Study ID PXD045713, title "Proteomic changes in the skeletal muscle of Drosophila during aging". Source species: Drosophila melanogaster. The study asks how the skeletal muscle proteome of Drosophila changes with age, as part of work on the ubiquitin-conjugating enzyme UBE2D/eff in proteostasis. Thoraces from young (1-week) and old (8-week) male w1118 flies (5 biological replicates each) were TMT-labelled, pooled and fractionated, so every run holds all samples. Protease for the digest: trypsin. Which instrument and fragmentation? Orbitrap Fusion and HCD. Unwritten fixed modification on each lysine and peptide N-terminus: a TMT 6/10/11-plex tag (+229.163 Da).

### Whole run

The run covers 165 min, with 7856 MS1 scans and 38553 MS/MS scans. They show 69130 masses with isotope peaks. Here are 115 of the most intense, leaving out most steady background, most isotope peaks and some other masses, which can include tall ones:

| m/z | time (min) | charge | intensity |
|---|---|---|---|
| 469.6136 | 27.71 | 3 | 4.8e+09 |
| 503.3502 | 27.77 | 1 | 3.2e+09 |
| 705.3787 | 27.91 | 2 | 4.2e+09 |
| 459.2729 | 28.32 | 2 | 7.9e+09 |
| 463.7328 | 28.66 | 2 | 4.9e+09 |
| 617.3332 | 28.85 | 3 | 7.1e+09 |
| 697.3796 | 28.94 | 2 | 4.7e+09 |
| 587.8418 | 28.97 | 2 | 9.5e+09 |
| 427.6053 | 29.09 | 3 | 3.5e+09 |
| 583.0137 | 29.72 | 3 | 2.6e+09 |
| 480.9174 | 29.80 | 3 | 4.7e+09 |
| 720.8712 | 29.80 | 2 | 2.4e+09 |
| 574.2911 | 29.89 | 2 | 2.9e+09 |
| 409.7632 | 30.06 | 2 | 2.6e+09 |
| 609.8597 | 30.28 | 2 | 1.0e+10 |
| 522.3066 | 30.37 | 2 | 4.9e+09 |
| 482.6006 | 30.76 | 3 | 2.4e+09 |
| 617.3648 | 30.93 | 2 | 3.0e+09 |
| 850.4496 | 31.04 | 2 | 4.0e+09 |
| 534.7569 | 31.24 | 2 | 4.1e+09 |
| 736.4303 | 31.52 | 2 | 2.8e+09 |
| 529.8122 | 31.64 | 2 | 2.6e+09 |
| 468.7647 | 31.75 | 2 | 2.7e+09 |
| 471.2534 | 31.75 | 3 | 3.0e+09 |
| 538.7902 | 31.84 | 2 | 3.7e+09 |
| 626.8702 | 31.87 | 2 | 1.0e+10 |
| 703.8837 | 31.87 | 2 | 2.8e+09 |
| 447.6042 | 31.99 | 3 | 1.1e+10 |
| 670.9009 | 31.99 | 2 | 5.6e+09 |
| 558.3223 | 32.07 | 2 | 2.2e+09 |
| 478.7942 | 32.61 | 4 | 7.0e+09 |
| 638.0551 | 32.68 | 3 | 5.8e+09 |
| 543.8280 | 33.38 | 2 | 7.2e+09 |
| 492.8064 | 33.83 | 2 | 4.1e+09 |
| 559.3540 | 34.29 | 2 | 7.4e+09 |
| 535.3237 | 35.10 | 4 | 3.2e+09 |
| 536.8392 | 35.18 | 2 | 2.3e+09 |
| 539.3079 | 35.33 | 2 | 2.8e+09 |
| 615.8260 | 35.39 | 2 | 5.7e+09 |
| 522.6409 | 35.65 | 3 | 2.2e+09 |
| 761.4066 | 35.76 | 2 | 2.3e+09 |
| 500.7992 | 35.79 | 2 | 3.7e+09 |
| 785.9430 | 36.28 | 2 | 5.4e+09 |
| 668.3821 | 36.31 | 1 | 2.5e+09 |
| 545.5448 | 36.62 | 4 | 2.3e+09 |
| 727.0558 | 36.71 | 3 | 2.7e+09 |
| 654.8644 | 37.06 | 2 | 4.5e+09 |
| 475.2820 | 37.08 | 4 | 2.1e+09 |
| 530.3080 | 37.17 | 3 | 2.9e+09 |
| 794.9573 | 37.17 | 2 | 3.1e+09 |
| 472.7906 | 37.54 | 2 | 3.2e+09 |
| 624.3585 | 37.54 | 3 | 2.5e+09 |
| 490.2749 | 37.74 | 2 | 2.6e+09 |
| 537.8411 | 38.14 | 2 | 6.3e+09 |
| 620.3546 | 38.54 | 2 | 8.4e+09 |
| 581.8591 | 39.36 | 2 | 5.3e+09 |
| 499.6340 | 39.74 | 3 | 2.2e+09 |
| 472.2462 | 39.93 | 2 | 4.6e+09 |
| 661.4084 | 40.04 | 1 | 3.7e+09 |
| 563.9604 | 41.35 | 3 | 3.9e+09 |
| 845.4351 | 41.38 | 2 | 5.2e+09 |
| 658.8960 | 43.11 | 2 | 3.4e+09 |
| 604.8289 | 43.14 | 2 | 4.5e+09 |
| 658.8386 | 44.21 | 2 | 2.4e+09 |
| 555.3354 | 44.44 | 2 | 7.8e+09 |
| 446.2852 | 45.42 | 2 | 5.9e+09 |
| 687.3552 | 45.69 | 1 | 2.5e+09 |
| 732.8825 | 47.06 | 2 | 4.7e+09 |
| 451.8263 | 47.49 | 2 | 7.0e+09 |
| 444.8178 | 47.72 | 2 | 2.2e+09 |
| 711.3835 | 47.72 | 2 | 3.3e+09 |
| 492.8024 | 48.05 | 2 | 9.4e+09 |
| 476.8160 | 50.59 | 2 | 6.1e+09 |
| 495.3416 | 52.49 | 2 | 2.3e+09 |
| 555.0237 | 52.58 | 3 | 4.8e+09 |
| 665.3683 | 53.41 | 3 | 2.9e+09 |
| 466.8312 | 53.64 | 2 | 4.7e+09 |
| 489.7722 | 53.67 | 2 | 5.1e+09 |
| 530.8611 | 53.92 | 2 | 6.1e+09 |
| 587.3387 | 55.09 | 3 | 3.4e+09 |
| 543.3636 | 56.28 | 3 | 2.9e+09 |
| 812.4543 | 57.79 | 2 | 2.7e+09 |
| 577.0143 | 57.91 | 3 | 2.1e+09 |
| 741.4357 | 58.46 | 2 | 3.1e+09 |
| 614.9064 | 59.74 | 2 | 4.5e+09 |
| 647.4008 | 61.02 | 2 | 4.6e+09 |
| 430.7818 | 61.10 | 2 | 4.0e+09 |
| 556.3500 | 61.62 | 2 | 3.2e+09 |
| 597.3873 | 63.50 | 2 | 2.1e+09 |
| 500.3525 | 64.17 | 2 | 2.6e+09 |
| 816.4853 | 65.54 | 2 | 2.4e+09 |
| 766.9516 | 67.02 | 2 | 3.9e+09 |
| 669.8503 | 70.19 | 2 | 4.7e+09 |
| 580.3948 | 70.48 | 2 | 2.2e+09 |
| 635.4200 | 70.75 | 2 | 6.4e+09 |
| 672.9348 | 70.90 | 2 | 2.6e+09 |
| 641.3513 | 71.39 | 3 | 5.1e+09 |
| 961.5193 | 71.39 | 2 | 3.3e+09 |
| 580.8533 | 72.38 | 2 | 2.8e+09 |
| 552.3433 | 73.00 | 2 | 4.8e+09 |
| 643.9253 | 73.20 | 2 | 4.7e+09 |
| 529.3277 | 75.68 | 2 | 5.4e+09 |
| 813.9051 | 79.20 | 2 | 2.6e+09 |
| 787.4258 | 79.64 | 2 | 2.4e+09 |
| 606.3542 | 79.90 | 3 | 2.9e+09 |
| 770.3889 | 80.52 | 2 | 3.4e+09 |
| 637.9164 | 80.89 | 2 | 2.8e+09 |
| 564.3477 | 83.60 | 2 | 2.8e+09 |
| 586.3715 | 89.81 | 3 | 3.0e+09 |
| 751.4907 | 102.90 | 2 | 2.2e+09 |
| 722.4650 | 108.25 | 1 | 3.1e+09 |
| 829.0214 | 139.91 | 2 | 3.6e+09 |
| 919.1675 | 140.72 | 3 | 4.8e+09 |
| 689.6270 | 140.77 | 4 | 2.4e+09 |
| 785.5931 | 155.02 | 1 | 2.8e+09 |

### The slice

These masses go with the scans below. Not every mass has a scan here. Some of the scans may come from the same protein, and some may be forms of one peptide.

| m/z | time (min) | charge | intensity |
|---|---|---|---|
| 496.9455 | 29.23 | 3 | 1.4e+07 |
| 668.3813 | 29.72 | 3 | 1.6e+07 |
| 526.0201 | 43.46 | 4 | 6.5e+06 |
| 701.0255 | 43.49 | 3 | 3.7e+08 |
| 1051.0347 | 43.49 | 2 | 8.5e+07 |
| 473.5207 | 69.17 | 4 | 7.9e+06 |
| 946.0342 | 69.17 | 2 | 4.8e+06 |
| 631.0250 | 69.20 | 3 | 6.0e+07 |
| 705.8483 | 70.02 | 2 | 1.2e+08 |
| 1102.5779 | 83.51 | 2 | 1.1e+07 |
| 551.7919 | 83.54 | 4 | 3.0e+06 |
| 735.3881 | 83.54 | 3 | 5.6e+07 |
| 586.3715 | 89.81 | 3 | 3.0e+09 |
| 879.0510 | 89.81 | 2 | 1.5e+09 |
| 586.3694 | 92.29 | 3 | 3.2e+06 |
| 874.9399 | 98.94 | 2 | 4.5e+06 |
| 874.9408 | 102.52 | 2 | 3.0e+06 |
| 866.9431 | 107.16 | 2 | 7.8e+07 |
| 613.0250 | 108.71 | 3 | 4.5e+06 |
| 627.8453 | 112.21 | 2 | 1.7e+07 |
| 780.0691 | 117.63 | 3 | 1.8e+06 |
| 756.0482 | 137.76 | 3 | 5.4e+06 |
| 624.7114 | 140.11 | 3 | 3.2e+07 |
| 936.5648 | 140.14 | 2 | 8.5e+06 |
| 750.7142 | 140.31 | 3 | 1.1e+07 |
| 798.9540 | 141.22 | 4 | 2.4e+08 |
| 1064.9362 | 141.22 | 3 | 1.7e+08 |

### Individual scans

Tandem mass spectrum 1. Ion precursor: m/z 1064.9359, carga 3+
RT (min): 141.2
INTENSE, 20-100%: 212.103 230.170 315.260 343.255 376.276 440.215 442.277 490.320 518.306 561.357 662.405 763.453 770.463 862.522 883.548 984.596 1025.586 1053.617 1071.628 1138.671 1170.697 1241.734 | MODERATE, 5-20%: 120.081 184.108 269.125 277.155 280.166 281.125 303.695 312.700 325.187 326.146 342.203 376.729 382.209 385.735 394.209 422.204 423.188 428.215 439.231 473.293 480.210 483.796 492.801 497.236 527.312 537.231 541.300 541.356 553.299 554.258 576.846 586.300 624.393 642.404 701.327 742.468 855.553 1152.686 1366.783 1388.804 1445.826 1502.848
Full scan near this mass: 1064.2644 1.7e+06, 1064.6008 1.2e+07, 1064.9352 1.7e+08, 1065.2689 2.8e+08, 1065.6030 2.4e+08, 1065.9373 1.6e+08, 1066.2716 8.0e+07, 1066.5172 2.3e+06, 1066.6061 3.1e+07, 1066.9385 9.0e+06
Ranking: {"IPTTQITSVAFGGPNLDILYVTTANK": 0.99}
Ion assignments: 120.081 imm(F), 184.108 int PN-CO, 212.103 int PN, 230.170 cleaved tag, 269.125 int GPN, 277.155 int LY, 315.260 a(1), 325.187 int PNL, 326.146 int GGPN, 342.203 int LDI, 343.255 b(1), 376.276 y(1), 382.209 int GPNL, 428.215 int PTTQ, 440.215 int PNLD, 473.293 y(2)-NH3, 490.320 y(2), 541.300 int PTTQI, 541.356 b(3), 553.299 int PNLDI, 561.357 y(3), 624.393 b(4)-H2O, 642.404 b(4), 662.405 y(4), 742.468 a(5), 763.453 y(5), 770.463 b(5), 855.553 a(6), 862.522 y(6), 883.548 b(6), 984.596 b(7), 1025.586 y(7), 1053.617 b(8)-H2O, 1071.628 b(8), 1138.671 y(8), 1152.686 b(9)-H2O, 1170.697 b(9), 1241.734 b(10), 1366.783 y(10), 1388.804 b(11), 1445.826 b(12), 1502.848 b(13)

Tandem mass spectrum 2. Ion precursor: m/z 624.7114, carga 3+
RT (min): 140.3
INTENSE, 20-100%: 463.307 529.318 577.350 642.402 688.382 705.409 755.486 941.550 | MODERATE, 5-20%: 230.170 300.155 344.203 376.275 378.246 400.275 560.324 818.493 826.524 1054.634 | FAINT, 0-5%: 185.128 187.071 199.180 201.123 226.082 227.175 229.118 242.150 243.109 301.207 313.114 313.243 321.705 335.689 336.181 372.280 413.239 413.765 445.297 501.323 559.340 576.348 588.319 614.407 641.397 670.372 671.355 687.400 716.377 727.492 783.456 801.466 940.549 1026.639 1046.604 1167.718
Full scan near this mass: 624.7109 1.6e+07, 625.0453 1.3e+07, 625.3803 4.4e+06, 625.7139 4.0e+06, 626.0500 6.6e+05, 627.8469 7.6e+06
Ranking: {"AVEILADIIQNSK": 0.99}
Ion assignments: 185.128 int LA, 187.071 int AD, 199.180 int IL-CO, 201.123 int VE-CO, 227.175 int IL, 229.118 int VE, 230.170 cleaved tag, 242.150 int IQ, 243.109 int QN, 300.155 int LAD, 301.207 b(1), 344.203 y(4)-H2O++, 372.280 a(2), 376.275 y(1), 400.275 b(2), 413.239 int ILAD, 445.297 y(2)-H2O, 463.307 y(2), 501.323 a(3), 529.318 b(3), 559.340 y(3)-H2O, 560.324 y(3)-NH3, 577.350 y(3), 614.407 a(4), 642.402 b(4), 687.400 y(4)-H2O, 688.382 y(4)-NH3, 705.409 y(4), 727.492 a(5), 755.486 b(5), 801.466 y(5)-NH3, 818.493 y(5), 826.524 b(6), 941.550 b(7), 1026.639 a(8), 1046.604 y(7), 1054.634 b(8), 1167.718 b(9)

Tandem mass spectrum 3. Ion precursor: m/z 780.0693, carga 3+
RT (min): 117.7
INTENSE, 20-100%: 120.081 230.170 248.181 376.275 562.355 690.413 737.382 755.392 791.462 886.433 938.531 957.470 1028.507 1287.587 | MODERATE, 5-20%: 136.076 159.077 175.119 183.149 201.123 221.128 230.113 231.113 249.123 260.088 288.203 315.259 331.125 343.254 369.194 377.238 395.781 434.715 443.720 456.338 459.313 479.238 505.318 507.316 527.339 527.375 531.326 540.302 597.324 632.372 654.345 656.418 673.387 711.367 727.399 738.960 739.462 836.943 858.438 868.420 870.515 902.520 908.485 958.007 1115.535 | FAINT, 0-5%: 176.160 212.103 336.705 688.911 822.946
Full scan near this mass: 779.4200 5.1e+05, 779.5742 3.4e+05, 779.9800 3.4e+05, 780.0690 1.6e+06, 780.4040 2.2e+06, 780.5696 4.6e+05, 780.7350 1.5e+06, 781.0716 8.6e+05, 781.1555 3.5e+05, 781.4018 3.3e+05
Ranking: {"FYGGTMAASGDIFTQWK": 0.99}
Ion assignments: 120.081 imm(F), 136.076 imm(Y), 159.077 int GT, 212.103 int TQ-H2O, 221.128 int FT-CO, 230.113 int TQ, 230.170 cleaved tag, 231.113 int FT-H2O, 249.123 int FT, 260.088 int SGD, 331.125 int ASGD, 376.275 y(1), 377.238 b(1), 540.302 b(2), 562.355 y(2), 597.324 b(3), 654.345 b(4), 673.387 y(3)-NH3, 690.413 y(3), 727.399 a(5), 737.382 b(5)-H2O, 755.392 b(5), 791.462 y(4), 858.438 a(6), 868.420 b(6)-H2O, 886.433 b(6), 938.531 y(5), 957.470 b(7), 1028.507 b(8), 1115.535 b(9), 1287.587 b(11)

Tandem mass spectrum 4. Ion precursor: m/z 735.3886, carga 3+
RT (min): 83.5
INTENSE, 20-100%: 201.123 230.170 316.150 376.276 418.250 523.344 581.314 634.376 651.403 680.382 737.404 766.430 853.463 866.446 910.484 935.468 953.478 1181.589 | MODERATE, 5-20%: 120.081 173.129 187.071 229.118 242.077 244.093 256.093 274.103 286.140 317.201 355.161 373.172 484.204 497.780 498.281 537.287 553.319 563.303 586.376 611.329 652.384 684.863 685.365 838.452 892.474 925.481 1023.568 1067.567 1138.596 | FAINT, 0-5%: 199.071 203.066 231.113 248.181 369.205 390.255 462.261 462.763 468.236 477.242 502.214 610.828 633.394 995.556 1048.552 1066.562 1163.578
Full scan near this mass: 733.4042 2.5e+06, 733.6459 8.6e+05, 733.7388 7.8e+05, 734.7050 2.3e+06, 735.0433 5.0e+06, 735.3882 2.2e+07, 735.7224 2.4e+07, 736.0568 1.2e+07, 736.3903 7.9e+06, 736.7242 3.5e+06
Ranking: {"STYVGESLDLGSDQFK": 0.99}
Ion assignments: 120.081 imm(F), 173.129 int SL-CO, 187.071 int GE, 201.123 int SL, 203.066 int SD, 229.118 int LD, 230.170 cleaved tag, 244.093 int DQ, 256.093 int GES-H2O, 274.103 int GES, 286.140 int VGE, 316.150 int SLD, 317.201 b(1), 373.172 int VGES, 376.276 y(1), 390.255 a(2), 418.250 b(2), 523.344 y(2), 553.319 a(3), 563.303 b(3)-H2O, 581.314 b(3), 633.394 y(3)-H2O, 634.376 y(3)-NH3, 651.403 y(3), 652.384 a(4), 680.382 b(4), 737.404 b(5), 766.430 y(4), 838.452 a(6), 853.463 y(5), 866.446 b(6), 892.474 y(6)-H2O, 910.484 y(6), 925.481 a(7), 935.468 b(7)-H2O, 953.478 b(7), 1023.568 y(7), 1048.552 b(8)-H2O, 1066.562 b(8), 1067.567 b(8) isotope, 1138.596 y(8), 1163.578 b(9)-H2O, 1181.589 b(9)

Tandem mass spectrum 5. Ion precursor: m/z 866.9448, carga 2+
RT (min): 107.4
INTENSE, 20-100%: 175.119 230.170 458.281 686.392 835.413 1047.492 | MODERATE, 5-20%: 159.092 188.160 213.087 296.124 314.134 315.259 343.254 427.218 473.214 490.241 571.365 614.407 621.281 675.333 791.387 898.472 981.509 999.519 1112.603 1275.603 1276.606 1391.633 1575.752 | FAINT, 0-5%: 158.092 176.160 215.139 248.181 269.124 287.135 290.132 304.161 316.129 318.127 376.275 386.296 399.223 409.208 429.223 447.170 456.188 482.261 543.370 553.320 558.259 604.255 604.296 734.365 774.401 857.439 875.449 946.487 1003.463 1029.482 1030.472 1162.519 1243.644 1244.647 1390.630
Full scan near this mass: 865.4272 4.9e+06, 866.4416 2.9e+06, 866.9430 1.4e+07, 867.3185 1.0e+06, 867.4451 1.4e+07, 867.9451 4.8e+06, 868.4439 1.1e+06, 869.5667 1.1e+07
Ranking: {"LDIDPDTIMWER": 0.99}
Ion assignments: 158.092 y(1)-NH3, 159.092 imm(W), 175.119 y(1), 213.087 int DP, 215.139 int TI, 230.170 cleaved tag, 287.135 y(2)-NH3, 290.132 int MW-CO, 296.124 int PDT-H2O, 304.161 y(2), 314.134 int PDT, 315.259 a(1), 316.129 int WE, 318.127 int MW, 343.254 b(1), 409.208 y(6)-H2O++, 427.218 int PDTI, 447.170 int MWE, 458.281 b(2), 473.214 y(3)-NH3, 490.241 y(3), 543.370 a(3), 558.259 int PDTIM, 571.365 b(3), 604.255 y(4)-NH3, 621.281 y(4), 686.392 b(4), 734.365 y(5), 835.413 y(6), 898.472 b(6), 981.509 b(7)-H2O, 999.519 b(7), 1029.482 y(8)-H2O, 1030.472 y(8)-NH3, 1047.492 y(8), 1112.603 b(8), 1162.519 y(9), 1243.644 b(9), 1244.647 b(9) isotope, 1275.603 y(10), 1276.606 y(10) isotope, 1390.630 y(11), 1391.633 y(11) isotope

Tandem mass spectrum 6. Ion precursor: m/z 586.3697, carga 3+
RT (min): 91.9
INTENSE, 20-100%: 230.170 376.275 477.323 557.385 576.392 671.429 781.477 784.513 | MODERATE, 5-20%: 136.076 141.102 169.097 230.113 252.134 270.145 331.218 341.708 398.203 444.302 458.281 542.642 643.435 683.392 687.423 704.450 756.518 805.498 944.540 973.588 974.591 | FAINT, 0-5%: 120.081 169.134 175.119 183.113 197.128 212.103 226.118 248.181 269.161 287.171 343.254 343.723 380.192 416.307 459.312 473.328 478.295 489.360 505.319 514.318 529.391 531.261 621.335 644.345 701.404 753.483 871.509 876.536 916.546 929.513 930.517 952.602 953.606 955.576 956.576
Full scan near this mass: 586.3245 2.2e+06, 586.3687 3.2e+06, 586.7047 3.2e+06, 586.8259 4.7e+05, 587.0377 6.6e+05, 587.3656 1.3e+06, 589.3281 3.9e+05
Ranking: {"TLLNIPATQVTK": 0.99}
Ion assignments: 141.102 int PA-CO, 169.097 int PA, 212.103 int TQ-H2O, 230.113 int TQ, 230.170 cleaved tag, 252.134 int PAT-H2O, 270.145 int PAT, 331.218 b(1), 343.723 y(4)-H2O++, 376.275 y(1), 398.203 int PATQ, 416.307 a(2), 444.302 b(2), 459.312 y(2)-H2O, 477.323 y(2), 478.295 y(7)-H2O++, 529.391 a(3), 557.385 b(3), 576.392 y(3), 643.435 a(4), 671.429 b(4), 687.423 y(4)-NH3, 704.450 y(4), 756.518 a(5), 784.513 b(5), 805.498 y(5), 876.536 y(6), 952.602 b(7), 955.576 y(7)-H2O, 956.576 y(7)-H2O isotope, 973.588 y(7), 974.591 y(7) isotope

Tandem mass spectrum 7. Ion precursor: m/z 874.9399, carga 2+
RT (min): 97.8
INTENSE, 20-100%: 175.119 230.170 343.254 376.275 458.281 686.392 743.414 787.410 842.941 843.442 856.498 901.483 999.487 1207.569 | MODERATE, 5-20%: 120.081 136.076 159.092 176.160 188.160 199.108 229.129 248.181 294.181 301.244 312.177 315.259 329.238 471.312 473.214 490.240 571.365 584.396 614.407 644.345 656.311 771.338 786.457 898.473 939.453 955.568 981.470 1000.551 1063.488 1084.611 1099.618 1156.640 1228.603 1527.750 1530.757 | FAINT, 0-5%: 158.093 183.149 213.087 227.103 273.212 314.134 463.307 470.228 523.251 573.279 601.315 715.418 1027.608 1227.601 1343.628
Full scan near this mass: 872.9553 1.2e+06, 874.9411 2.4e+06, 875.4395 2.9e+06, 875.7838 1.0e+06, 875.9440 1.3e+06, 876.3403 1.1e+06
Against scan 5, the neutral mass is about 15.99 Da heavier. The peaks in common include that scan's b(1), b(2), b(3), b(4), b(6), y(1) and y(3). Moved by the same mass: that scan's y(8) to 1063.488.
Ranking: {"LDIDPDTIM(ox)WER": 0.99}
Ion assignments: 158.093 y(1)-NH3, 159.092 imm(W), 175.119 y(1), 230.170 cleaved tag, 314.134 int PDT, 315.259 a(1), 343.254 b(1), 458.281 b(2), 473.214 y(3)-NH3, 490.240 y(3), 571.365 b(3), 573.279 y(4)-CH4SO, 686.392 b(4), 787.410 y(6)-CH4SO, 842.941 parent-CH4SO++, 898.473 b(6), 999.487 y(8)-CH4SO, 1063.488 y(8), 1227.601 y(10)-CH4SO, 1228.603 y(10)-CH4SO isotope

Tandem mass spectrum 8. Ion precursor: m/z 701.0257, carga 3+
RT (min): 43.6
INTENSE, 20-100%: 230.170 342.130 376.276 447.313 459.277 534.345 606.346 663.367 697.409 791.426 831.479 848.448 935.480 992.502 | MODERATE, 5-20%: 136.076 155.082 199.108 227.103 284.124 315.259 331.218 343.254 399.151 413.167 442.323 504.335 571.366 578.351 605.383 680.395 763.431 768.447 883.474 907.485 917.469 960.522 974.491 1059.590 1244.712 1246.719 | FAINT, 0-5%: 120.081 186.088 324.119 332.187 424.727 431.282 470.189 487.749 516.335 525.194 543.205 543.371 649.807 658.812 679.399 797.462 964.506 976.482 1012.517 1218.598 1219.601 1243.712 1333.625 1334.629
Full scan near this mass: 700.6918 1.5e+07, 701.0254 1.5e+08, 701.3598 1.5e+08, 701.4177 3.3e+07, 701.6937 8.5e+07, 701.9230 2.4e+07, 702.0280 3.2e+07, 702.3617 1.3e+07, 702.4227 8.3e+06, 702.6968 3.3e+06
Ranking: {"TQFGQGSGPEDAYSAK": 0.99}
Ion assignments: 120.081 imm(F), 136.076 imm(Y), 155.082 int GP, 186.088 int GQ, 199.108 int PE-CO, 227.103 int PE, 230.170 cleaved tag, 284.124 int GPE, 324.119 int PED-H2O, 331.218 b(1), 342.130 int PED, 376.276 y(1), 399.151 int GPED, 413.167 int PEDA, 431.282 a(2), 447.313 y(2), 459.277 b(2), 516.335 y(3)-H2O, 534.345 y(3), 578.351 a(3), 606.346 b(3), 663.367 b(4), 679.399 y(4)-H2O, 697.409 y(4), 763.431 a(5), 768.447 y(5), 791.426 b(5), 848.448 b(6), 883.474 y(6), 907.485 a(7), 917.469 b(7)-H2O, 935.480 b(7), 964.506 a(8), 974.491 b(8)-H2O, 992.502 b(8), 1012.517 y(7), 1218.598 b(10), 1219.601 b(10) isotope, 1333.625 b(11), 1334.629 b(11) isotope
Apparently also in the isolation window: IVEPETGAK [z=2] - 442.323 b(2), 504.335 y(3), 571.366 b(3), 605.383 y(4), 797.462 b(5), 831.479 y(6), 960.522 y(7), 1059.590 y(8)

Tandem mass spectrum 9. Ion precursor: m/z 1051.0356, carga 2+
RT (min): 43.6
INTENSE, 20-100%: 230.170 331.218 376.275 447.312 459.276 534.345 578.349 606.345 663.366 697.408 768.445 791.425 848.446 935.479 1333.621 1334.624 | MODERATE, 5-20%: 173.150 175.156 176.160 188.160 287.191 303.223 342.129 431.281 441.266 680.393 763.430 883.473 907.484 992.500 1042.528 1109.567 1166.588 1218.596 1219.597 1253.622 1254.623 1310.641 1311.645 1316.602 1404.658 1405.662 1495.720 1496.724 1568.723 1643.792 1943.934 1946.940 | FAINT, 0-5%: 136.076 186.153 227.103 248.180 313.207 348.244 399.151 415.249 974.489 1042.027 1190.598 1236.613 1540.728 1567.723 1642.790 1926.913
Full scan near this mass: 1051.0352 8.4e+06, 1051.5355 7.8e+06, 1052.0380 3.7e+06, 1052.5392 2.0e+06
Same neutral mass as scan 8, at another charge and at about the same time. Recurring here: that scan's b(10), b(11), y(1), y(2), y(3), y(4), y(5) and y(6).
Ranking: {"TQFGQGSGPEDAYSAK": 0.99}
Ion assignments: 136.076 imm(Y), 227.103 int PE, 230.170 cleaved tag, 303.223 a(1), 331.218 b(1), 342.129 int PED, 376.275 y(1), 399.151 int GPED, 431.281 a(2), 441.266 b(2)-H2O, 447.312 y(2), 459.276 b(2), 534.345 y(3), 578.349 a(3), 606.345 b(3), 663.366 b(4), 697.408 y(4), 763.430 a(5), 768.445 y(5), 791.425 b(5), 848.446 b(6), 883.473 y(6), 907.484 a(7), 935.479 b(7), 974.489 b(8)-H2O, 992.500 b(8), 1042.027 parent-H2O++, 1042.528 parent-NH3++, 1109.567 y(8), 1166.588 y(9), 1190.598 a(10), 1218.596 b(10), 1219.597 b(10) isotope, 1253.622 y(10), 1254.623 y(10) isotope, 1310.641 y(11), 1311.645 y(11) isotope, 1316.602 b(11)-NH3, 1333.621 b(11), 1334.624 b(11) isotope, 1404.658 b(12), 1405.662 b(12) isotope, 1495.720 y(13), 1496.724 y(13) isotope, 1567.723 b(13), 1568.723 b(13) isotope, 1642.790 y(14), 1643.792 y(14) isotope

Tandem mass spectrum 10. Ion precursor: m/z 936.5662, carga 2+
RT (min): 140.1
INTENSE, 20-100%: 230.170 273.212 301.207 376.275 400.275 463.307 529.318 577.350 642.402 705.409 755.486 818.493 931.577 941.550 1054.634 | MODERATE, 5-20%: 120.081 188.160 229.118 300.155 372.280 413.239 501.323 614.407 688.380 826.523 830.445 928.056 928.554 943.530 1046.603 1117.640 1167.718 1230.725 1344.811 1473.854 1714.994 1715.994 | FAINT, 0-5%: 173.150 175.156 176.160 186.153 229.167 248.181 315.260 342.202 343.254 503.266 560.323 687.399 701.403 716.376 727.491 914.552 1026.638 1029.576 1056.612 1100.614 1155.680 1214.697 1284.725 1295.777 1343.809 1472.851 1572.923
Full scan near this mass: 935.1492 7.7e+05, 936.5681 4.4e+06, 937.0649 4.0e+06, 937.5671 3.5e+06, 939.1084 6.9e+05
Same neutral mass as scan 2, at another charge and at about the same time. Shared peaks include that scan's b(8), b(9), y(1), y(2), y(3), y(4), y(5) and y(7).
Ranking: {"AVEILADIIQNSK": 0.99}
Ion assignments: 229.118 int VE, 230.170 cleaved tag, 273.212 a(1), 300.155 int LAD, 301.207 b(1), 342.202 int VEI, 372.280 a(2), 376.275 y(1), 400.275 b(2), 413.239 int ILAD, 463.307 y(2), 501.323 a(3), 529.318 b(3), 560.323 y(3)-NH3, 577.350 y(3), 614.407 a(4), 642.402 b(4), 687.399 y(4)-H2O, 688.380 y(4)-NH3, 705.409 y(4), 727.491 a(5), 755.486 b(5), 818.493 y(5), 826.523 b(6), 914.552 y(6)-NH3, 928.056 parent-NH3++, 928.554 parent-NH3++ isotope, 931.577 y(6), 941.550 b(7), 1026.638 a(8), 1029.576 y(7)-NH3, 1046.603 y(7), 1054.634 b(8), 1100.614 y(8)-NH3, 1117.640 y(8), 1167.718 b(9), 1230.725 y(9), 1295.777 b(10), 1343.809 y(10), 1344.811 y(10) isotope, 1472.851 y(11)

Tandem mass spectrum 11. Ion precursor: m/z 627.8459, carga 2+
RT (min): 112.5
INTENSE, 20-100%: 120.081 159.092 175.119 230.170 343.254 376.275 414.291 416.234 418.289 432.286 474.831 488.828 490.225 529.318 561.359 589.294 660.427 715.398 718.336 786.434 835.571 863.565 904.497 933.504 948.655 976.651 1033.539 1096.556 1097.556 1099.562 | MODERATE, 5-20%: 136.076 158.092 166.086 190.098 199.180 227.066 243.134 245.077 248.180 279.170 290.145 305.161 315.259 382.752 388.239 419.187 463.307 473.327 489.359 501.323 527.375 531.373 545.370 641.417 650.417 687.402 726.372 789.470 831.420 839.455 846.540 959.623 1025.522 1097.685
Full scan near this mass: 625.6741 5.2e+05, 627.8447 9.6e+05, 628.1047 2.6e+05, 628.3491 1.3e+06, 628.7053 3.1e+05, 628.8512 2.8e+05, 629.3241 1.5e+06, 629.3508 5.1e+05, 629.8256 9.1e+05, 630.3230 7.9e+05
Ranking: {"GEIWAFFR": 0.99}
Ion assignments: 120.081 imm(F), 158.092 y(1)-NH3, 159.092 imm(W), 175.119 y(1), 230.170 cleaved tag, 305.161 y(2)-NH3, 388.239 a(2), 416.234 b(2), 501.323 a(3), 529.318 b(3), 687.402 a(4), 715.398 b(4), 726.372 y(5), 786.434 b(5), 839.455 y(6), 933.504 b(6)

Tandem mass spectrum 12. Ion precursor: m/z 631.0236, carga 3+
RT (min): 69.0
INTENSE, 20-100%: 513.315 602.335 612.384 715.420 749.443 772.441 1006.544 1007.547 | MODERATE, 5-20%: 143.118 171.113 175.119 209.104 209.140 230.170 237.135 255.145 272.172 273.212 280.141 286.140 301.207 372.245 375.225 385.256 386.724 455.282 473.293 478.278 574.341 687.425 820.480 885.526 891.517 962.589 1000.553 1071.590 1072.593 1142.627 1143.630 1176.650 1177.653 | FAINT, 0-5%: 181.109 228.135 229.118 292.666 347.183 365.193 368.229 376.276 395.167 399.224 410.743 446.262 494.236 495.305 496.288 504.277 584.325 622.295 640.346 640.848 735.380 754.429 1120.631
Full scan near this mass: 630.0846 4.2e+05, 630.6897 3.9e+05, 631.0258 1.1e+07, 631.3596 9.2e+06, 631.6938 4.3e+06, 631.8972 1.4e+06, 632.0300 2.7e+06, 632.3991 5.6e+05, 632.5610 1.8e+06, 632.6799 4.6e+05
Ranking: {"AATEIGIDAAHVQLPR": 0.99}
Ion assignments: 143.118 int IG-CO, 171.113 int IG, 175.119 y(1), 181.109 int AH-CO, 209.104 int AH, 209.140 int HV-CO, 228.135 int VQ, 229.118 int ID, 230.170 cleaved tag, 237.135 int HV, 255.145 y(2)-NH3, 272.172 y(2), 273.212 a(1), 280.141 int AAH, 286.140 int GID, 301.207 b(1), 365.193 int HVQ, 368.229 y(3)-NH3, 372.245 b(2), 375.225 y(6)++, 385.256 y(3), 395.167 int DAAH, 399.224 int IGID, 410.743 y(7)++, 446.262 y(8)++, 455.282 b(3)-H2O, 473.293 b(3), 478.278 int HVQL, 495.305 y(4)-H2O, 496.288 y(4)-NH3, 513.315 y(4), 574.341 a(4), 584.325 b(4)-H2O, 602.335 b(4), 612.384 y(5), 640.346 b(11)++, 640.848 b(11)++ isotope, 687.425 a(5), 715.420 b(5), 749.443 y(6), 754.429 b(6)-H2O, 772.441 b(6), 820.480 y(7), 885.526 b(7), 891.517 y(8), 1000.553 b(8), 1006.544 y(9), 1007.547 y(9) isotope, 1071.590 b(9), 1072.593 b(9) isotope, 1142.627 b(10), 1143.630 b(10) isotope, 1176.650 y(11), 1177.653 y(11) isotope

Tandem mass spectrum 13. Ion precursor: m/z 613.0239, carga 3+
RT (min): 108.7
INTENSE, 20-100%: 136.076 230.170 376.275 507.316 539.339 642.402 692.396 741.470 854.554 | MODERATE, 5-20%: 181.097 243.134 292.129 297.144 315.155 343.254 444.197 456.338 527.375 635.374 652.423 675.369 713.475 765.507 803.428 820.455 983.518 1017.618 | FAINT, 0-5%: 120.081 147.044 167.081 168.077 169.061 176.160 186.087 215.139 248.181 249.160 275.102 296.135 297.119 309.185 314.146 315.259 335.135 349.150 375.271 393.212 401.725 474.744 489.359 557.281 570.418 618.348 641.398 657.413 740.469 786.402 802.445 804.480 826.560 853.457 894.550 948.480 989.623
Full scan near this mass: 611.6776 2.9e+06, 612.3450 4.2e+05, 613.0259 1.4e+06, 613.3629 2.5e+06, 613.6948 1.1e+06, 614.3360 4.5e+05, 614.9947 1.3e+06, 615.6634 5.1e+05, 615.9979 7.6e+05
Ranking: {"IIADVLYQGQMK": 0.90}
Ion assignments: 136.076 imm(Y), 186.087 int QG, 230.170 cleaved tag, 292.129 int YQ, 314.146 int QGQ, 315.259 a(1), 343.254 b(1), 349.150 int YQG, 376.275 y(1), 456.338 b(2), 507.316 y(2), 527.375 b(3), 618.348 y(3)-NH3, 635.374 y(3), 642.402 b(4), 675.369 y(4)-NH3, 692.396 y(4), 713.475 a(5), 741.470 b(5), 803.428 y(5)-NH3, 820.455 y(5), 826.560 a(6), 854.554 b(6), 983.518 y(6), 989.623 a(7), 1017.618 b(7)

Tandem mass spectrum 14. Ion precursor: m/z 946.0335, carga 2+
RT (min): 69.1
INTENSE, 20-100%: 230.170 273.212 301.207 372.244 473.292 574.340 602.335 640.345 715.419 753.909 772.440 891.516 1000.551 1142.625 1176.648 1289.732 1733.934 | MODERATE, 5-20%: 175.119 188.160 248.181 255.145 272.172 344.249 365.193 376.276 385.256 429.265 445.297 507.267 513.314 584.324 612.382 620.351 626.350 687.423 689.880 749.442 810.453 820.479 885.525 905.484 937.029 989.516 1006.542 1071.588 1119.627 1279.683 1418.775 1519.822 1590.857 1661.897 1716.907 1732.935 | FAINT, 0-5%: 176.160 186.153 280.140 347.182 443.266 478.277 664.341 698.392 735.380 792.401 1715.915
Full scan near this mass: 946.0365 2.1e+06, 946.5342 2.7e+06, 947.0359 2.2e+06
The same neutral mass as scan 12, at another charge and at about the same time. Shared peaks include scan 12's y(3), y(4), y(5), y(6), y(7), y(8), y(9) and y(11).
Ranking: {"AATEIGIDAAHVQLPR": 0.99}
Ion assignments: 175.119 y(1), 230.170 cleaved tag, 255.145 y(2)-NH3, 272.172 y(2), 273.212 a(1), 280.140 int AAH, 301.207 b(1), 344.249 a(2), 365.193 int HVQ, 372.244 b(2), 385.256 y(3), 445.297 a(3), 473.292 b(3), 478.277 int HVQL, 513.314 y(4), 574.340 a(4), 584.324 b(4)-H2O, 602.335 b(4), 612.382 y(5), 640.345 b(11)++, 687.423 a(5), 689.880 b(12)++, 715.419 b(5), 749.442 y(6), 753.909 b(13)++, 772.440 b(6), 810.453 b(14)++, 820.479 y(7), 885.525 b(7), 891.516 y(8), 937.029 parent-H2O++, 989.516 y(9)-NH3, 1000.551 b(8), 1006.542 y(9), 1071.588 b(9), 1119.627 y(10), 1142.625 b(10), 1176.648 y(11), 1279.683 b(11), 1289.732 y(12), 1418.775 y(13), 1519.822 y(14), 1590.857 y(15)

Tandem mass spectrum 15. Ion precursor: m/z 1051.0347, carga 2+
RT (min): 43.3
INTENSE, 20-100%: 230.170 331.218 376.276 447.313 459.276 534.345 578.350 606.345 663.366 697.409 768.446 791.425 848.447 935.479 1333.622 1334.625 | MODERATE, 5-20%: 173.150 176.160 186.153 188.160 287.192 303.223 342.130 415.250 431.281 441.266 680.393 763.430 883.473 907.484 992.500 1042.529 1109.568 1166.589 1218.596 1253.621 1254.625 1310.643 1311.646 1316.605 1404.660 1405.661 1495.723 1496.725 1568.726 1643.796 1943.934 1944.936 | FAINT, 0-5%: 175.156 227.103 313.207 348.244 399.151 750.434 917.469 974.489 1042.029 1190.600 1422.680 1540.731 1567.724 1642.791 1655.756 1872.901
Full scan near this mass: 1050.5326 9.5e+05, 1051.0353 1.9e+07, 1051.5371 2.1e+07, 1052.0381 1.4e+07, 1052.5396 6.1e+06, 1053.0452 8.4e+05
Same neutral mass as scan 8, at another charge and at about the same time. Shared peaks include scan 8's b(10), b(11), y(1), y(2), y(3), y(4), y(5) and y(6).
Ranking: {"TQFGQGSGPEDAYSAK": 0.99}
Ion assignments: 227.103 int PE, 230.170 cleaved tag, 303.223 a(1), 331.218 b(1), 342.130 int PED, 376.276 y(1), 399.151 int GPED, 431.281 a(2), 441.266 b(2)-H2O, 447.313 y(2), 459.276 b(2), 534.345 y(3), 578.350 a(3), 606.345 b(3), 663.366 b(4), 697.409 y(4), 750.434 y(5)-H2O, 763.430 a(5), 768.446 y(5), 791.425 b(5), 848.447 b(6), 883.473 y(6), 907.484 a(7), 917.469 b(7)-H2O, 935.479 b(7), 974.489 b(8)-H2O, 992.500 b(8), 1042.029 parent-H2O++, 1042.529 parent-NH3++, 1109.568 y(8), 1166.589 y(9), 1190.600 a(10), 1218.596 b(10), 1253.621 y(10), 1254.625 y(10) isotope, 1310.643 y(11), 1311.646 y(11) isotope, 1316.605 b(11)-NH3, 1333.622 b(11), 1334.625 b(11) isotope, 1404.660 b(12), 1405.661 b(12) isotope, 1495.723 y(13), 1496.725 y(13) isotope, 1567.724 b(13), 1642.791 y(14), 1643.796 y(14) isotope

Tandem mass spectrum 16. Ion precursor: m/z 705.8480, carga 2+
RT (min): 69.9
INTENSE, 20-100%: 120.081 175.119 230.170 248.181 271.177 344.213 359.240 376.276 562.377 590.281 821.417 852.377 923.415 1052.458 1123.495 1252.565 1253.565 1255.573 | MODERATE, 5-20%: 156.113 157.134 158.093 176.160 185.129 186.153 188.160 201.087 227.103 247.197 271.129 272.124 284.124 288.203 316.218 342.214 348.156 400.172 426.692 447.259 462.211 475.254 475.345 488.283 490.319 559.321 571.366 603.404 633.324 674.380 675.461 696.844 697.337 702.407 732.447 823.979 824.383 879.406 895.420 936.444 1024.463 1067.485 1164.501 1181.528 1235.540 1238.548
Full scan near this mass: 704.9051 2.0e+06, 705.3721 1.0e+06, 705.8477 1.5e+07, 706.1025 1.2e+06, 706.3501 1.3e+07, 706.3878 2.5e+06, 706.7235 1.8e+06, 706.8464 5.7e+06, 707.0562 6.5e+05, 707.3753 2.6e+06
Ranking: {"NMDDFAEALR": 0.98}
Ion assignments: 120.081 imm(F), 157.134 int AL-CO, 158.093 y(1)-NH3, 175.119 y(1), 185.129 int AL, 201.087 int AE, 230.170 cleaved tag, 271.177 y(2)-NH3, 272.124 int AEA, 288.203 y(2), 316.218 a(1), 342.214 y(3)-NH3, 344.213 b(1), 348.156 int FAE, 359.240 y(3), 447.259 a(2), 475.254 b(2), 488.283 y(4), 559.321 y(5), 590.281 b(3), 696.844 parent-H2O++, 697.337 parent-NH3++, 821.417 y(7), 824.383 a(5), 852.377 b(5), 895.420 a(6), 923.415 b(6), 936.444 y(8), 1024.463 a(7), 1052.458 b(7), 1067.485 y(9), 1123.495 b(8)

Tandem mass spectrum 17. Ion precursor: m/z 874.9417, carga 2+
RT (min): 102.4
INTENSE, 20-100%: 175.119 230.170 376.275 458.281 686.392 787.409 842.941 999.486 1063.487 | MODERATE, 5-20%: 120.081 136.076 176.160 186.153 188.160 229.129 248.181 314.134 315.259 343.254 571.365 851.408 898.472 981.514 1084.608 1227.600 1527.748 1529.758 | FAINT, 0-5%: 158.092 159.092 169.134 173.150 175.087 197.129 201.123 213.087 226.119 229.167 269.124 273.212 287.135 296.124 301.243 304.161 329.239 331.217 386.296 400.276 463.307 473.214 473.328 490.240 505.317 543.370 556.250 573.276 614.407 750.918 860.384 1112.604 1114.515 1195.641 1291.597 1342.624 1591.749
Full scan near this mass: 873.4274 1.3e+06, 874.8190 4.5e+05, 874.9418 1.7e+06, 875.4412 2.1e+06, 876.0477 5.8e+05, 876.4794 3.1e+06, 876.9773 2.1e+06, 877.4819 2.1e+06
Same precursor as scan 7, but 5 min later. Recurring here: that scan's b(1), b(2), b(3), b(4), b(6), y(1), y(3) and y(8).
Ranking: {"LDIDPDTIM(ox)WER": 0.99}
Ion assignments: 158.092 y(1)-NH3, 159.092 imm(W), 175.119 y(1), 213.087 int DP, 230.170 cleaved tag, 287.135 y(2)-NH3, 296.124 int PDT-H2O, 304.161 y(2), 314.134 int PDT, 315.259 a(1), 343.254 b(1), 458.281 b(2), 473.214 y(3)-NH3, 490.240 y(3), 543.370 a(3), 571.365 b(3), 573.276 y(4)-CH4SO, 686.392 b(4), 787.409 y(6)-CH4SO, 842.941 parent-CH4SO++, 851.408 y(6), 898.472 b(6), 981.514 b(7)-H2O, 999.486 y(8)-CH4SO, 1063.487 y(8), 1084.608 a(8), 1112.604 b(8), 1114.515 y(9)-CH4SO, 1195.641 b(9)-CH4SO, 1227.600 y(10)-CH4SO, 1291.597 y(10), 1342.624 y(11)-CH4SO

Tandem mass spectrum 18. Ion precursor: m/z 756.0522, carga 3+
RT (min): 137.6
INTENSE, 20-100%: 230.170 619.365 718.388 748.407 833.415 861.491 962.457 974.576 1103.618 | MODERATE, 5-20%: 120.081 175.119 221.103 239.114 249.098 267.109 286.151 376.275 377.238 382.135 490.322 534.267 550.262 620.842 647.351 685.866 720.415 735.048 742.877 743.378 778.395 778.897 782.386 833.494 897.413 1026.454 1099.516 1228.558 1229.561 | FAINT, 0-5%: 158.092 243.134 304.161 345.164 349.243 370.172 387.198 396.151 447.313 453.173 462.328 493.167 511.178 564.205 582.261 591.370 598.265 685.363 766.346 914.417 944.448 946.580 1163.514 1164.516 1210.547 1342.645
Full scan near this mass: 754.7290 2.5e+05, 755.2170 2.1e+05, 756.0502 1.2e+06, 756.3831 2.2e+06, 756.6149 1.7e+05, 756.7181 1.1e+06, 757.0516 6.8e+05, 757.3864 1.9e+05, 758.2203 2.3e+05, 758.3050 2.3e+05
Ranking: {"FIEELIEHEDALFM(ox)ER": 0.90}
Ion assignments: 120.081 imm(F), 158.092 y(1)-NH3, 175.119 y(1), 230.170 cleaved tag, 239.114 int EH-CO, 243.134 int IE, 249.098 int EH-H2O, 267.109 int EH, 286.151 y(2)-H2O, 304.161 y(2), 349.243 a(1), 377.238 b(1), 382.135 int HED, 387.198 y(3)-CH4SO, 396.151 int EHE, 453.173 int HEDA, 462.328 a(2), 490.322 b(2), 511.178 int EHED, 534.267 y(4)-CH4SO, 550.262 y(9)-CH4SO++, 582.261 y(9)++, 591.370 a(3), 598.265 y(4), 619.365 b(3), 620.842 b(8)++, 647.351 y(5)-CH4SO, 685.363 b(9)++, 685.866 b(9)++ isotope, 718.388 y(6)-CH4SO, 720.415 a(4), 742.877 b(10)++, 743.378 b(10)++ isotope, 748.407 b(4), 778.395 b(11)++, 778.897 b(11)++ isotope, 782.386 y(6), 833.415 y(7)-CH4SO, 833.494 a(5), 861.491 b(5), 897.413 y(7), 946.580 a(6), 962.457 y(8)-CH4SO, 974.576 b(6), 1026.454 y(8), 1099.516 y(9)-CH4SO, 1103.618 b(7), 1163.514 y(9), 1164.516 y(9) isotope, 1228.558 y(10)-CH4SO, 1229.561 y(10)-CH4SO isotope

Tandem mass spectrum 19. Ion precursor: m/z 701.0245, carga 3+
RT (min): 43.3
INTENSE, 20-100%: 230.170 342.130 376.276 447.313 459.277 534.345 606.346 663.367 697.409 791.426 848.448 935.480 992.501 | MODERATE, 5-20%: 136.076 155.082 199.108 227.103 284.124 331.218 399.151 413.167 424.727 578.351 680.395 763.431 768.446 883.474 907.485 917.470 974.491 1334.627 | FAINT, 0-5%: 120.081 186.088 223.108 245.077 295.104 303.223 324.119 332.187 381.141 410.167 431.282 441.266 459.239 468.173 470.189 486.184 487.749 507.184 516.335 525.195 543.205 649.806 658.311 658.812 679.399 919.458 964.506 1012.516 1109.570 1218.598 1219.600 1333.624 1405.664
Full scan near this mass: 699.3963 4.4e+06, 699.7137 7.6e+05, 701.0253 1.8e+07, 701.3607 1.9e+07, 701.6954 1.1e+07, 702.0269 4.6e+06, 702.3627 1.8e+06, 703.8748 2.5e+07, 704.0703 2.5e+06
Same neutral mass as scan 15, at another charge and at about the same time. The peaks in common include that scan's b(11), y(1), y(2), y(3), y(4), y(5), y(6) and y(8).
Ranking: {"TQFGQGSGPEDAYSAK": 0.99}
Ion assignments: 120.081 imm(F), 136.076 imm(Y), 155.082 int GP, 186.088 int GQ, 199.108 int PE-CO, 227.103 int PE, 230.170 cleaved tag, 245.077 int ED, 284.124 int GPE, 303.223 a(1), 324.119 int PED-H2O, 331.218 b(1), 342.130 int PED, 376.276 y(1), 399.151 int GPED, 413.167 int PEDA, 431.282 a(2), 441.266 b(2)-H2O, 447.313 y(2), 459.277 b(2), 516.335 y(3)-H2O, 534.345 y(3), 578.351 a(3), 606.346 b(3), 663.367 b(4), 679.399 y(4)-H2O, 697.409 y(4), 763.431 a(5), 768.446 y(5), 791.426 b(5), 848.448 b(6), 883.474 y(6), 907.485 a(7), 917.470 b(7)-H2O, 935.480 b(7), 964.506 a(8), 974.491 b(8)-H2O, 992.501 b(8), 1012.516 y(7), 1109.570 y(8), 1218.598 b(10), 1219.600 b(10) isotope, 1333.624 b(11), 1334.627 b(11) isotope

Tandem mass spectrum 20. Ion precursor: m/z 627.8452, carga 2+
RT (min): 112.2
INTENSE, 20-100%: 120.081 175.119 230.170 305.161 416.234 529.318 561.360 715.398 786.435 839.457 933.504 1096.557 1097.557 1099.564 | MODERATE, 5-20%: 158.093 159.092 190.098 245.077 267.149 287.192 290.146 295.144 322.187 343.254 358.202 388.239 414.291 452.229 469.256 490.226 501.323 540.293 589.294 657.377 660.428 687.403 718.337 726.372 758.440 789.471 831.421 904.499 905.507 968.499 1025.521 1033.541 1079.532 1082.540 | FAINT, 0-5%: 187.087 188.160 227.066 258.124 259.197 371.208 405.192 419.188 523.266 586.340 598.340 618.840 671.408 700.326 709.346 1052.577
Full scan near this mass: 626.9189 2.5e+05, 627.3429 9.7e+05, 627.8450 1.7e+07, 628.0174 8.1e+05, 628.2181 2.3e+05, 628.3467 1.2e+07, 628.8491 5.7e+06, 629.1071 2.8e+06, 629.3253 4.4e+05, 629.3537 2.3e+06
The same precursor as scan 11 and at about the same time. The peaks in common include scan 11's b(2), b(3), b(4), b(5), b(6), y(1), y(5) and y(6).
Ranking: {"GEIWAFFR": 0.99}
Ion assignments: 120.081 imm(F), 158.093 y(1)-NH3, 159.092 imm(W), 175.119 y(1), 230.170 cleaved tag, 258.124 int WA, 259.197 a(1), 267.149 int FF-CO, 287.192 b(1), 295.144 int FF, 305.161 y(2)-NH3, 322.187 y(2), 371.208 int IWA, 388.239 a(2), 405.192 int WAF, 416.234 b(2), 452.229 y(3)-NH3, 469.256 y(3), 501.323 a(3), 523.266 y(4)-NH3, 529.318 b(3), 540.293 y(4), 618.840 parent-H2O++, 687.403 a(4), 709.346 y(5)-NH3, 715.398 b(4), 726.372 y(5), 758.440 a(5), 786.435 b(5), 839.457 y(6), 905.507 a(6), 933.504 b(6), 968.499 y(7)

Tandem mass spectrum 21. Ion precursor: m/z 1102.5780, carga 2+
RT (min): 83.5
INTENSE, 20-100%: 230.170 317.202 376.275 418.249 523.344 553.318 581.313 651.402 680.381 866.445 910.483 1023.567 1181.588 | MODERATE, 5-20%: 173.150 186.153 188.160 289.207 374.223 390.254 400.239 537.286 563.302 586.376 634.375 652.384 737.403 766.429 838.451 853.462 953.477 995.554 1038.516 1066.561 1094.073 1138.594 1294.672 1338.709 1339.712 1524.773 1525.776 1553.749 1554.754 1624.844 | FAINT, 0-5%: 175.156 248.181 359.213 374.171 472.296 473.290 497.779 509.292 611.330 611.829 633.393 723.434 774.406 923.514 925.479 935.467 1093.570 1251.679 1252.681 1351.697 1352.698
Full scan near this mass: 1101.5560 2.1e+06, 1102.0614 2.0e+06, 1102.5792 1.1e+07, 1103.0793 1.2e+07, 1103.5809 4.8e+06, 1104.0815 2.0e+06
The same neutral mass as scan 4, in a different charge state and at about the same time. Shared peaks include that scan's y(1), y(2), y(3), y(4), y(5), y(6), y(7) and y(8).
Ranking: {"STYVGESLDLGSDQFK": 0.99}
Ion assignments: 230.170 cleaved tag, 289.207 a(1), 317.202 b(1), 376.275 y(1), 390.254 a(2), 400.239 b(2)-H2O, 418.249 b(2), 523.344 y(2), 553.318 a(3), 563.302 b(3)-H2O, 581.313 b(3), 633.393 y(3)-H2O, 634.375 y(3)-NH3, 651.402 y(3), 652.384 a(4), 680.381 b(4), 737.403 b(5), 766.429 y(4), 838.451 a(6), 853.462 y(5), 866.445 b(6), 910.483 y(6), 925.479 a(7), 935.467 b(7)-H2O, 953.477 b(7), 1023.567 y(7), 1066.561 b(8), 1093.570 parent-H2O++, 1094.073 parent-NH3++, 1138.594 y(8), 1181.588 b(9), 1251.679 y(9), 1252.681 y(9) isotope, 1294.672 b(10), 1338.709 y(10), 1339.712 y(10) isotope, 1351.697 b(11), 1352.698 b(11) isotope, 1524.773 y(12), 1525.776 y(12) isotope, 1553.749 b(13), 1554.754 b(13) isotope

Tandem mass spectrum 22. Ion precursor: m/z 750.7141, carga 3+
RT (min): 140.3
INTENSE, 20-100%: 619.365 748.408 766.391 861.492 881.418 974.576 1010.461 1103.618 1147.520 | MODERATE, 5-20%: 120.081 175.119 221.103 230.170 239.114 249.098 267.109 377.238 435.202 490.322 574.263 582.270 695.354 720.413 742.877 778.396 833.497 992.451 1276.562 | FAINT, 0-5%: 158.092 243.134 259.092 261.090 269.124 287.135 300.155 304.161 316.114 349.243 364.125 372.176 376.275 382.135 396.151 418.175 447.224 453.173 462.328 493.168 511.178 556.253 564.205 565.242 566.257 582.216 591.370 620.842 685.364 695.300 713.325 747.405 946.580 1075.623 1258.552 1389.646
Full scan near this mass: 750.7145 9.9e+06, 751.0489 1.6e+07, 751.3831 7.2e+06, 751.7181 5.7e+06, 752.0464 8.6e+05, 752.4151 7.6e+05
Compared with scan 18, this peptide measures about 16.01 Da lighter. Shared peaks include that scan's b(6), b(7), b(8)++, b(9)++, b(10)++, b(11)++, y(1) and y(2). Moved by the same mass, divided by the ion's charge: scan 18's y(7) to 881.418, y(8) to 1010.461, y(9) to 1147.520, y(9)++ to 574.263.
Ranking: {"FIEELIEHEDALFMER": 0.99}
Ion assignments: 120.081 imm(F), 158.092 y(1)-NH3, 175.119 y(1), 230.170 cleaved tag, 239.114 int EH-CO, 243.134 int IE, 249.098 int EH-H2O, 259.092 int EE, 261.090 int ME, 267.109 int EH, 287.135 y(2)-NH3, 300.155 int DAL, 304.161 y(2), 316.114 int EDA, 349.243 a(1), 364.125 int HED-H2O, 372.176 int IEE, 377.238 b(1), 382.135 int HED, 396.151 int EHE, 418.175 y(3)-NH3, 435.202 y(3), 447.224 int DALF, 453.173 int HEDA, 462.328 a(2), 490.322 b(2), 511.178 int EHED, 565.242 y(4)-NH3, 574.263 y(9)++, 582.270 y(4), 591.370 a(3), 619.365 b(3), 620.842 b(8)++, 685.364 b(9)++, 695.354 y(5), 720.413 a(4), 742.877 b(10)++, 748.408 b(4), 766.391 y(6), 778.396 b(11)++, 833.497 a(5), 861.492 b(5), 881.418 y(7), 946.580 a(6), 974.576 b(6), 992.451 y(8)-H2O, 1010.461 y(8), 1075.623 a(7), 1103.618 b(7), 1147.520 y(9), 1258.552 y(10)-H2O, 1276.562 y(10), 1389.646 y(11)

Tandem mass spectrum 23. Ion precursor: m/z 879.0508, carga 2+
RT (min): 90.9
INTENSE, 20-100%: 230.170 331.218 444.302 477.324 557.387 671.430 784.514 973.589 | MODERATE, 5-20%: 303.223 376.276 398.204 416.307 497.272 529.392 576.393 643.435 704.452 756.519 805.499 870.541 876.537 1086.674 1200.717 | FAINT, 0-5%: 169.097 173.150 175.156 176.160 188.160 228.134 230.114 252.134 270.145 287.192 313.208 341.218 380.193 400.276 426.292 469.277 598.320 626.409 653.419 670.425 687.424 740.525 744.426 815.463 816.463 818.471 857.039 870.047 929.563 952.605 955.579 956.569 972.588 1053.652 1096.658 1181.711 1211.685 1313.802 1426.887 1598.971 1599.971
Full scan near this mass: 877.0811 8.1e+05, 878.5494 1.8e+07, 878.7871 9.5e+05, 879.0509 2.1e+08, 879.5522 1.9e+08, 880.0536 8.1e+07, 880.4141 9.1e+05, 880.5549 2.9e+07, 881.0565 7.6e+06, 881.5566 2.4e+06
The same neutral mass as scan 6, at another charge. The peaks in common include that scan's b(7), y(1), y(2), y(3), y(4), y(5), y(6) and y(7).
Ranking: {"TLLNIPATQVTK": 0.99}
Ion assignments: 169.097 int PA, 228.134 int LN, 230.114 int TQ, 230.170 cleaved tag, 252.134 int PAT-H2O, 270.145 int PAT, 303.223 a(1), 331.218 b(1), 341.218 int LLN, 376.276 y(1), 398.204 int PATQ, 416.307 a(2), 426.292 b(2)-H2O, 444.302 b(2), 477.324 y(2), 497.272 int PATQV, 529.392 a(3), 557.387 b(3), 576.393 y(3), 598.320 int PATQVT, 643.435 a(4), 653.419 b(4)-H2O, 671.430 b(4), 687.424 y(4)-NH3, 704.452 y(4), 756.519 a(5), 784.514 b(5), 805.499 y(5), 870.047 parent-H2O++, 870.541 parent-NH3++, 876.537 y(6), 952.605 b(7), 955.579 y(7)-H2O, 956.569 y(7)-NH3, 973.589 y(7), 1053.652 b(8), 1086.674 y(8), 1181.711 b(9), 1200.717 y(9), 1313.802 y(10), 1426.887 y(11)

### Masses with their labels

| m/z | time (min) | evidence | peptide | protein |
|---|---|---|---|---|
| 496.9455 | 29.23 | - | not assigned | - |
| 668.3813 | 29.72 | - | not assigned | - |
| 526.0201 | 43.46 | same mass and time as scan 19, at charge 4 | TQFGQGSGPEDAYSAK | Lmpt |
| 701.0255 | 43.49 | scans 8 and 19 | TQFGQGSGPEDAYSAK | Lmpt |
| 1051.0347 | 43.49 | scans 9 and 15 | TQFGQGSGPEDAYSAK | Lmpt |
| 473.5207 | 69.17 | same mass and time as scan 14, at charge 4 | AATEIGIDAAHVQLPR | pug |
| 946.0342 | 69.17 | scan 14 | AATEIGIDAAHVQLPR | pug |
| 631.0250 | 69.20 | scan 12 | AATEIGIDAAHVQLPR | pug |
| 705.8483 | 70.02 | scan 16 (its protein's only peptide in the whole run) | NMDDFAEALR | Tsp42Ea (rests on one peptide) |
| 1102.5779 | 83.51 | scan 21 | STYVGESLDLGSDQFK | Lmpt |
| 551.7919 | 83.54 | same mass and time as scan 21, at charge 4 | STYVGESLDLGSDQFK | Lmpt |
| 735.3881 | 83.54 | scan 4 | STYVGESLDLGSDQFK | Lmpt |
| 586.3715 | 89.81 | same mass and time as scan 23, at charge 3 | TLLNIPATQVTK | UQCR-C1 |
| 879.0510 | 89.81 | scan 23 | TLLNIPATQVTK | UQCR-C1 |
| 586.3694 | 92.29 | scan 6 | TLLNIPATQVTK | UQCR-C1 |
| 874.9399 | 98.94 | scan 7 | LDIDPDTIM(ox)WER | pug |
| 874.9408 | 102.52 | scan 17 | LDIDPDTIM(ox)WER | pug |
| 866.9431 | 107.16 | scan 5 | LDIDPDTIMWER | pug |
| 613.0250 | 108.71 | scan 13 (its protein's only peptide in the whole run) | IIADVLYQGQMK | LD24355p (Q9W1C8) (rests on one peptide) |
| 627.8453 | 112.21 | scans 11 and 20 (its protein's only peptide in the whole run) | GEIWAFFR | Lk (rests on one peptide) |
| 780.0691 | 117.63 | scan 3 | FYGGTMAASGDIFTQWK | Smp-30 |
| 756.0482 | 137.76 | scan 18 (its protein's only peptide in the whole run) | FIEELIEHEDALFM(ox)ER | Jasper (rests on one peptide) |
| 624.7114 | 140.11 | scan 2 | AVEILADIIQNSK | UQCR-C1 |
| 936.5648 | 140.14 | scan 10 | AVEILADIIQNSK | UQCR-C1 |
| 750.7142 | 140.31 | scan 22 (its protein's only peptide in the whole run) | FIEELIEHEDALFMER | Jasper (rests on one peptide) |
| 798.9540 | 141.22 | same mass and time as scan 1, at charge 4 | IPTTQITSVAFGGPNLDILYVTTANK | Smp-30 |
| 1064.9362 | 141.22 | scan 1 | IPTTQITSVAFGGPNLDILYVTTANK | Smp-30 |

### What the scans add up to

- Scans 1 and 3: 2 peptides of Regucalcin (Smp-30, D9HS27). These scans cover residues 121-137 and 250-275 of its 303 residues.
- Scans 2, 6, 10 and 23: 2 peptides of Mitochondrial-processing peptidase subunit beta (UQCR-C1, Q9VFF0). These scans cover residues 34-45 and 136-148 of its 470 residues.
- Scans 4, 8, 9, 15, 19 and 21: 2 peptides of Limpet, isoform K (Lmpt, Q7KUQ6). These scans cover residues 406-421 and 1292-1307 of its 2147 residues.
- Scans 5, 7, 12, 14 and 17: 2 peptides of C-1-tetrahydrofolate synthase, cytoplasmic (pug, O96553). These scans cover residues 93-108 and 554-565 of its 968 residues.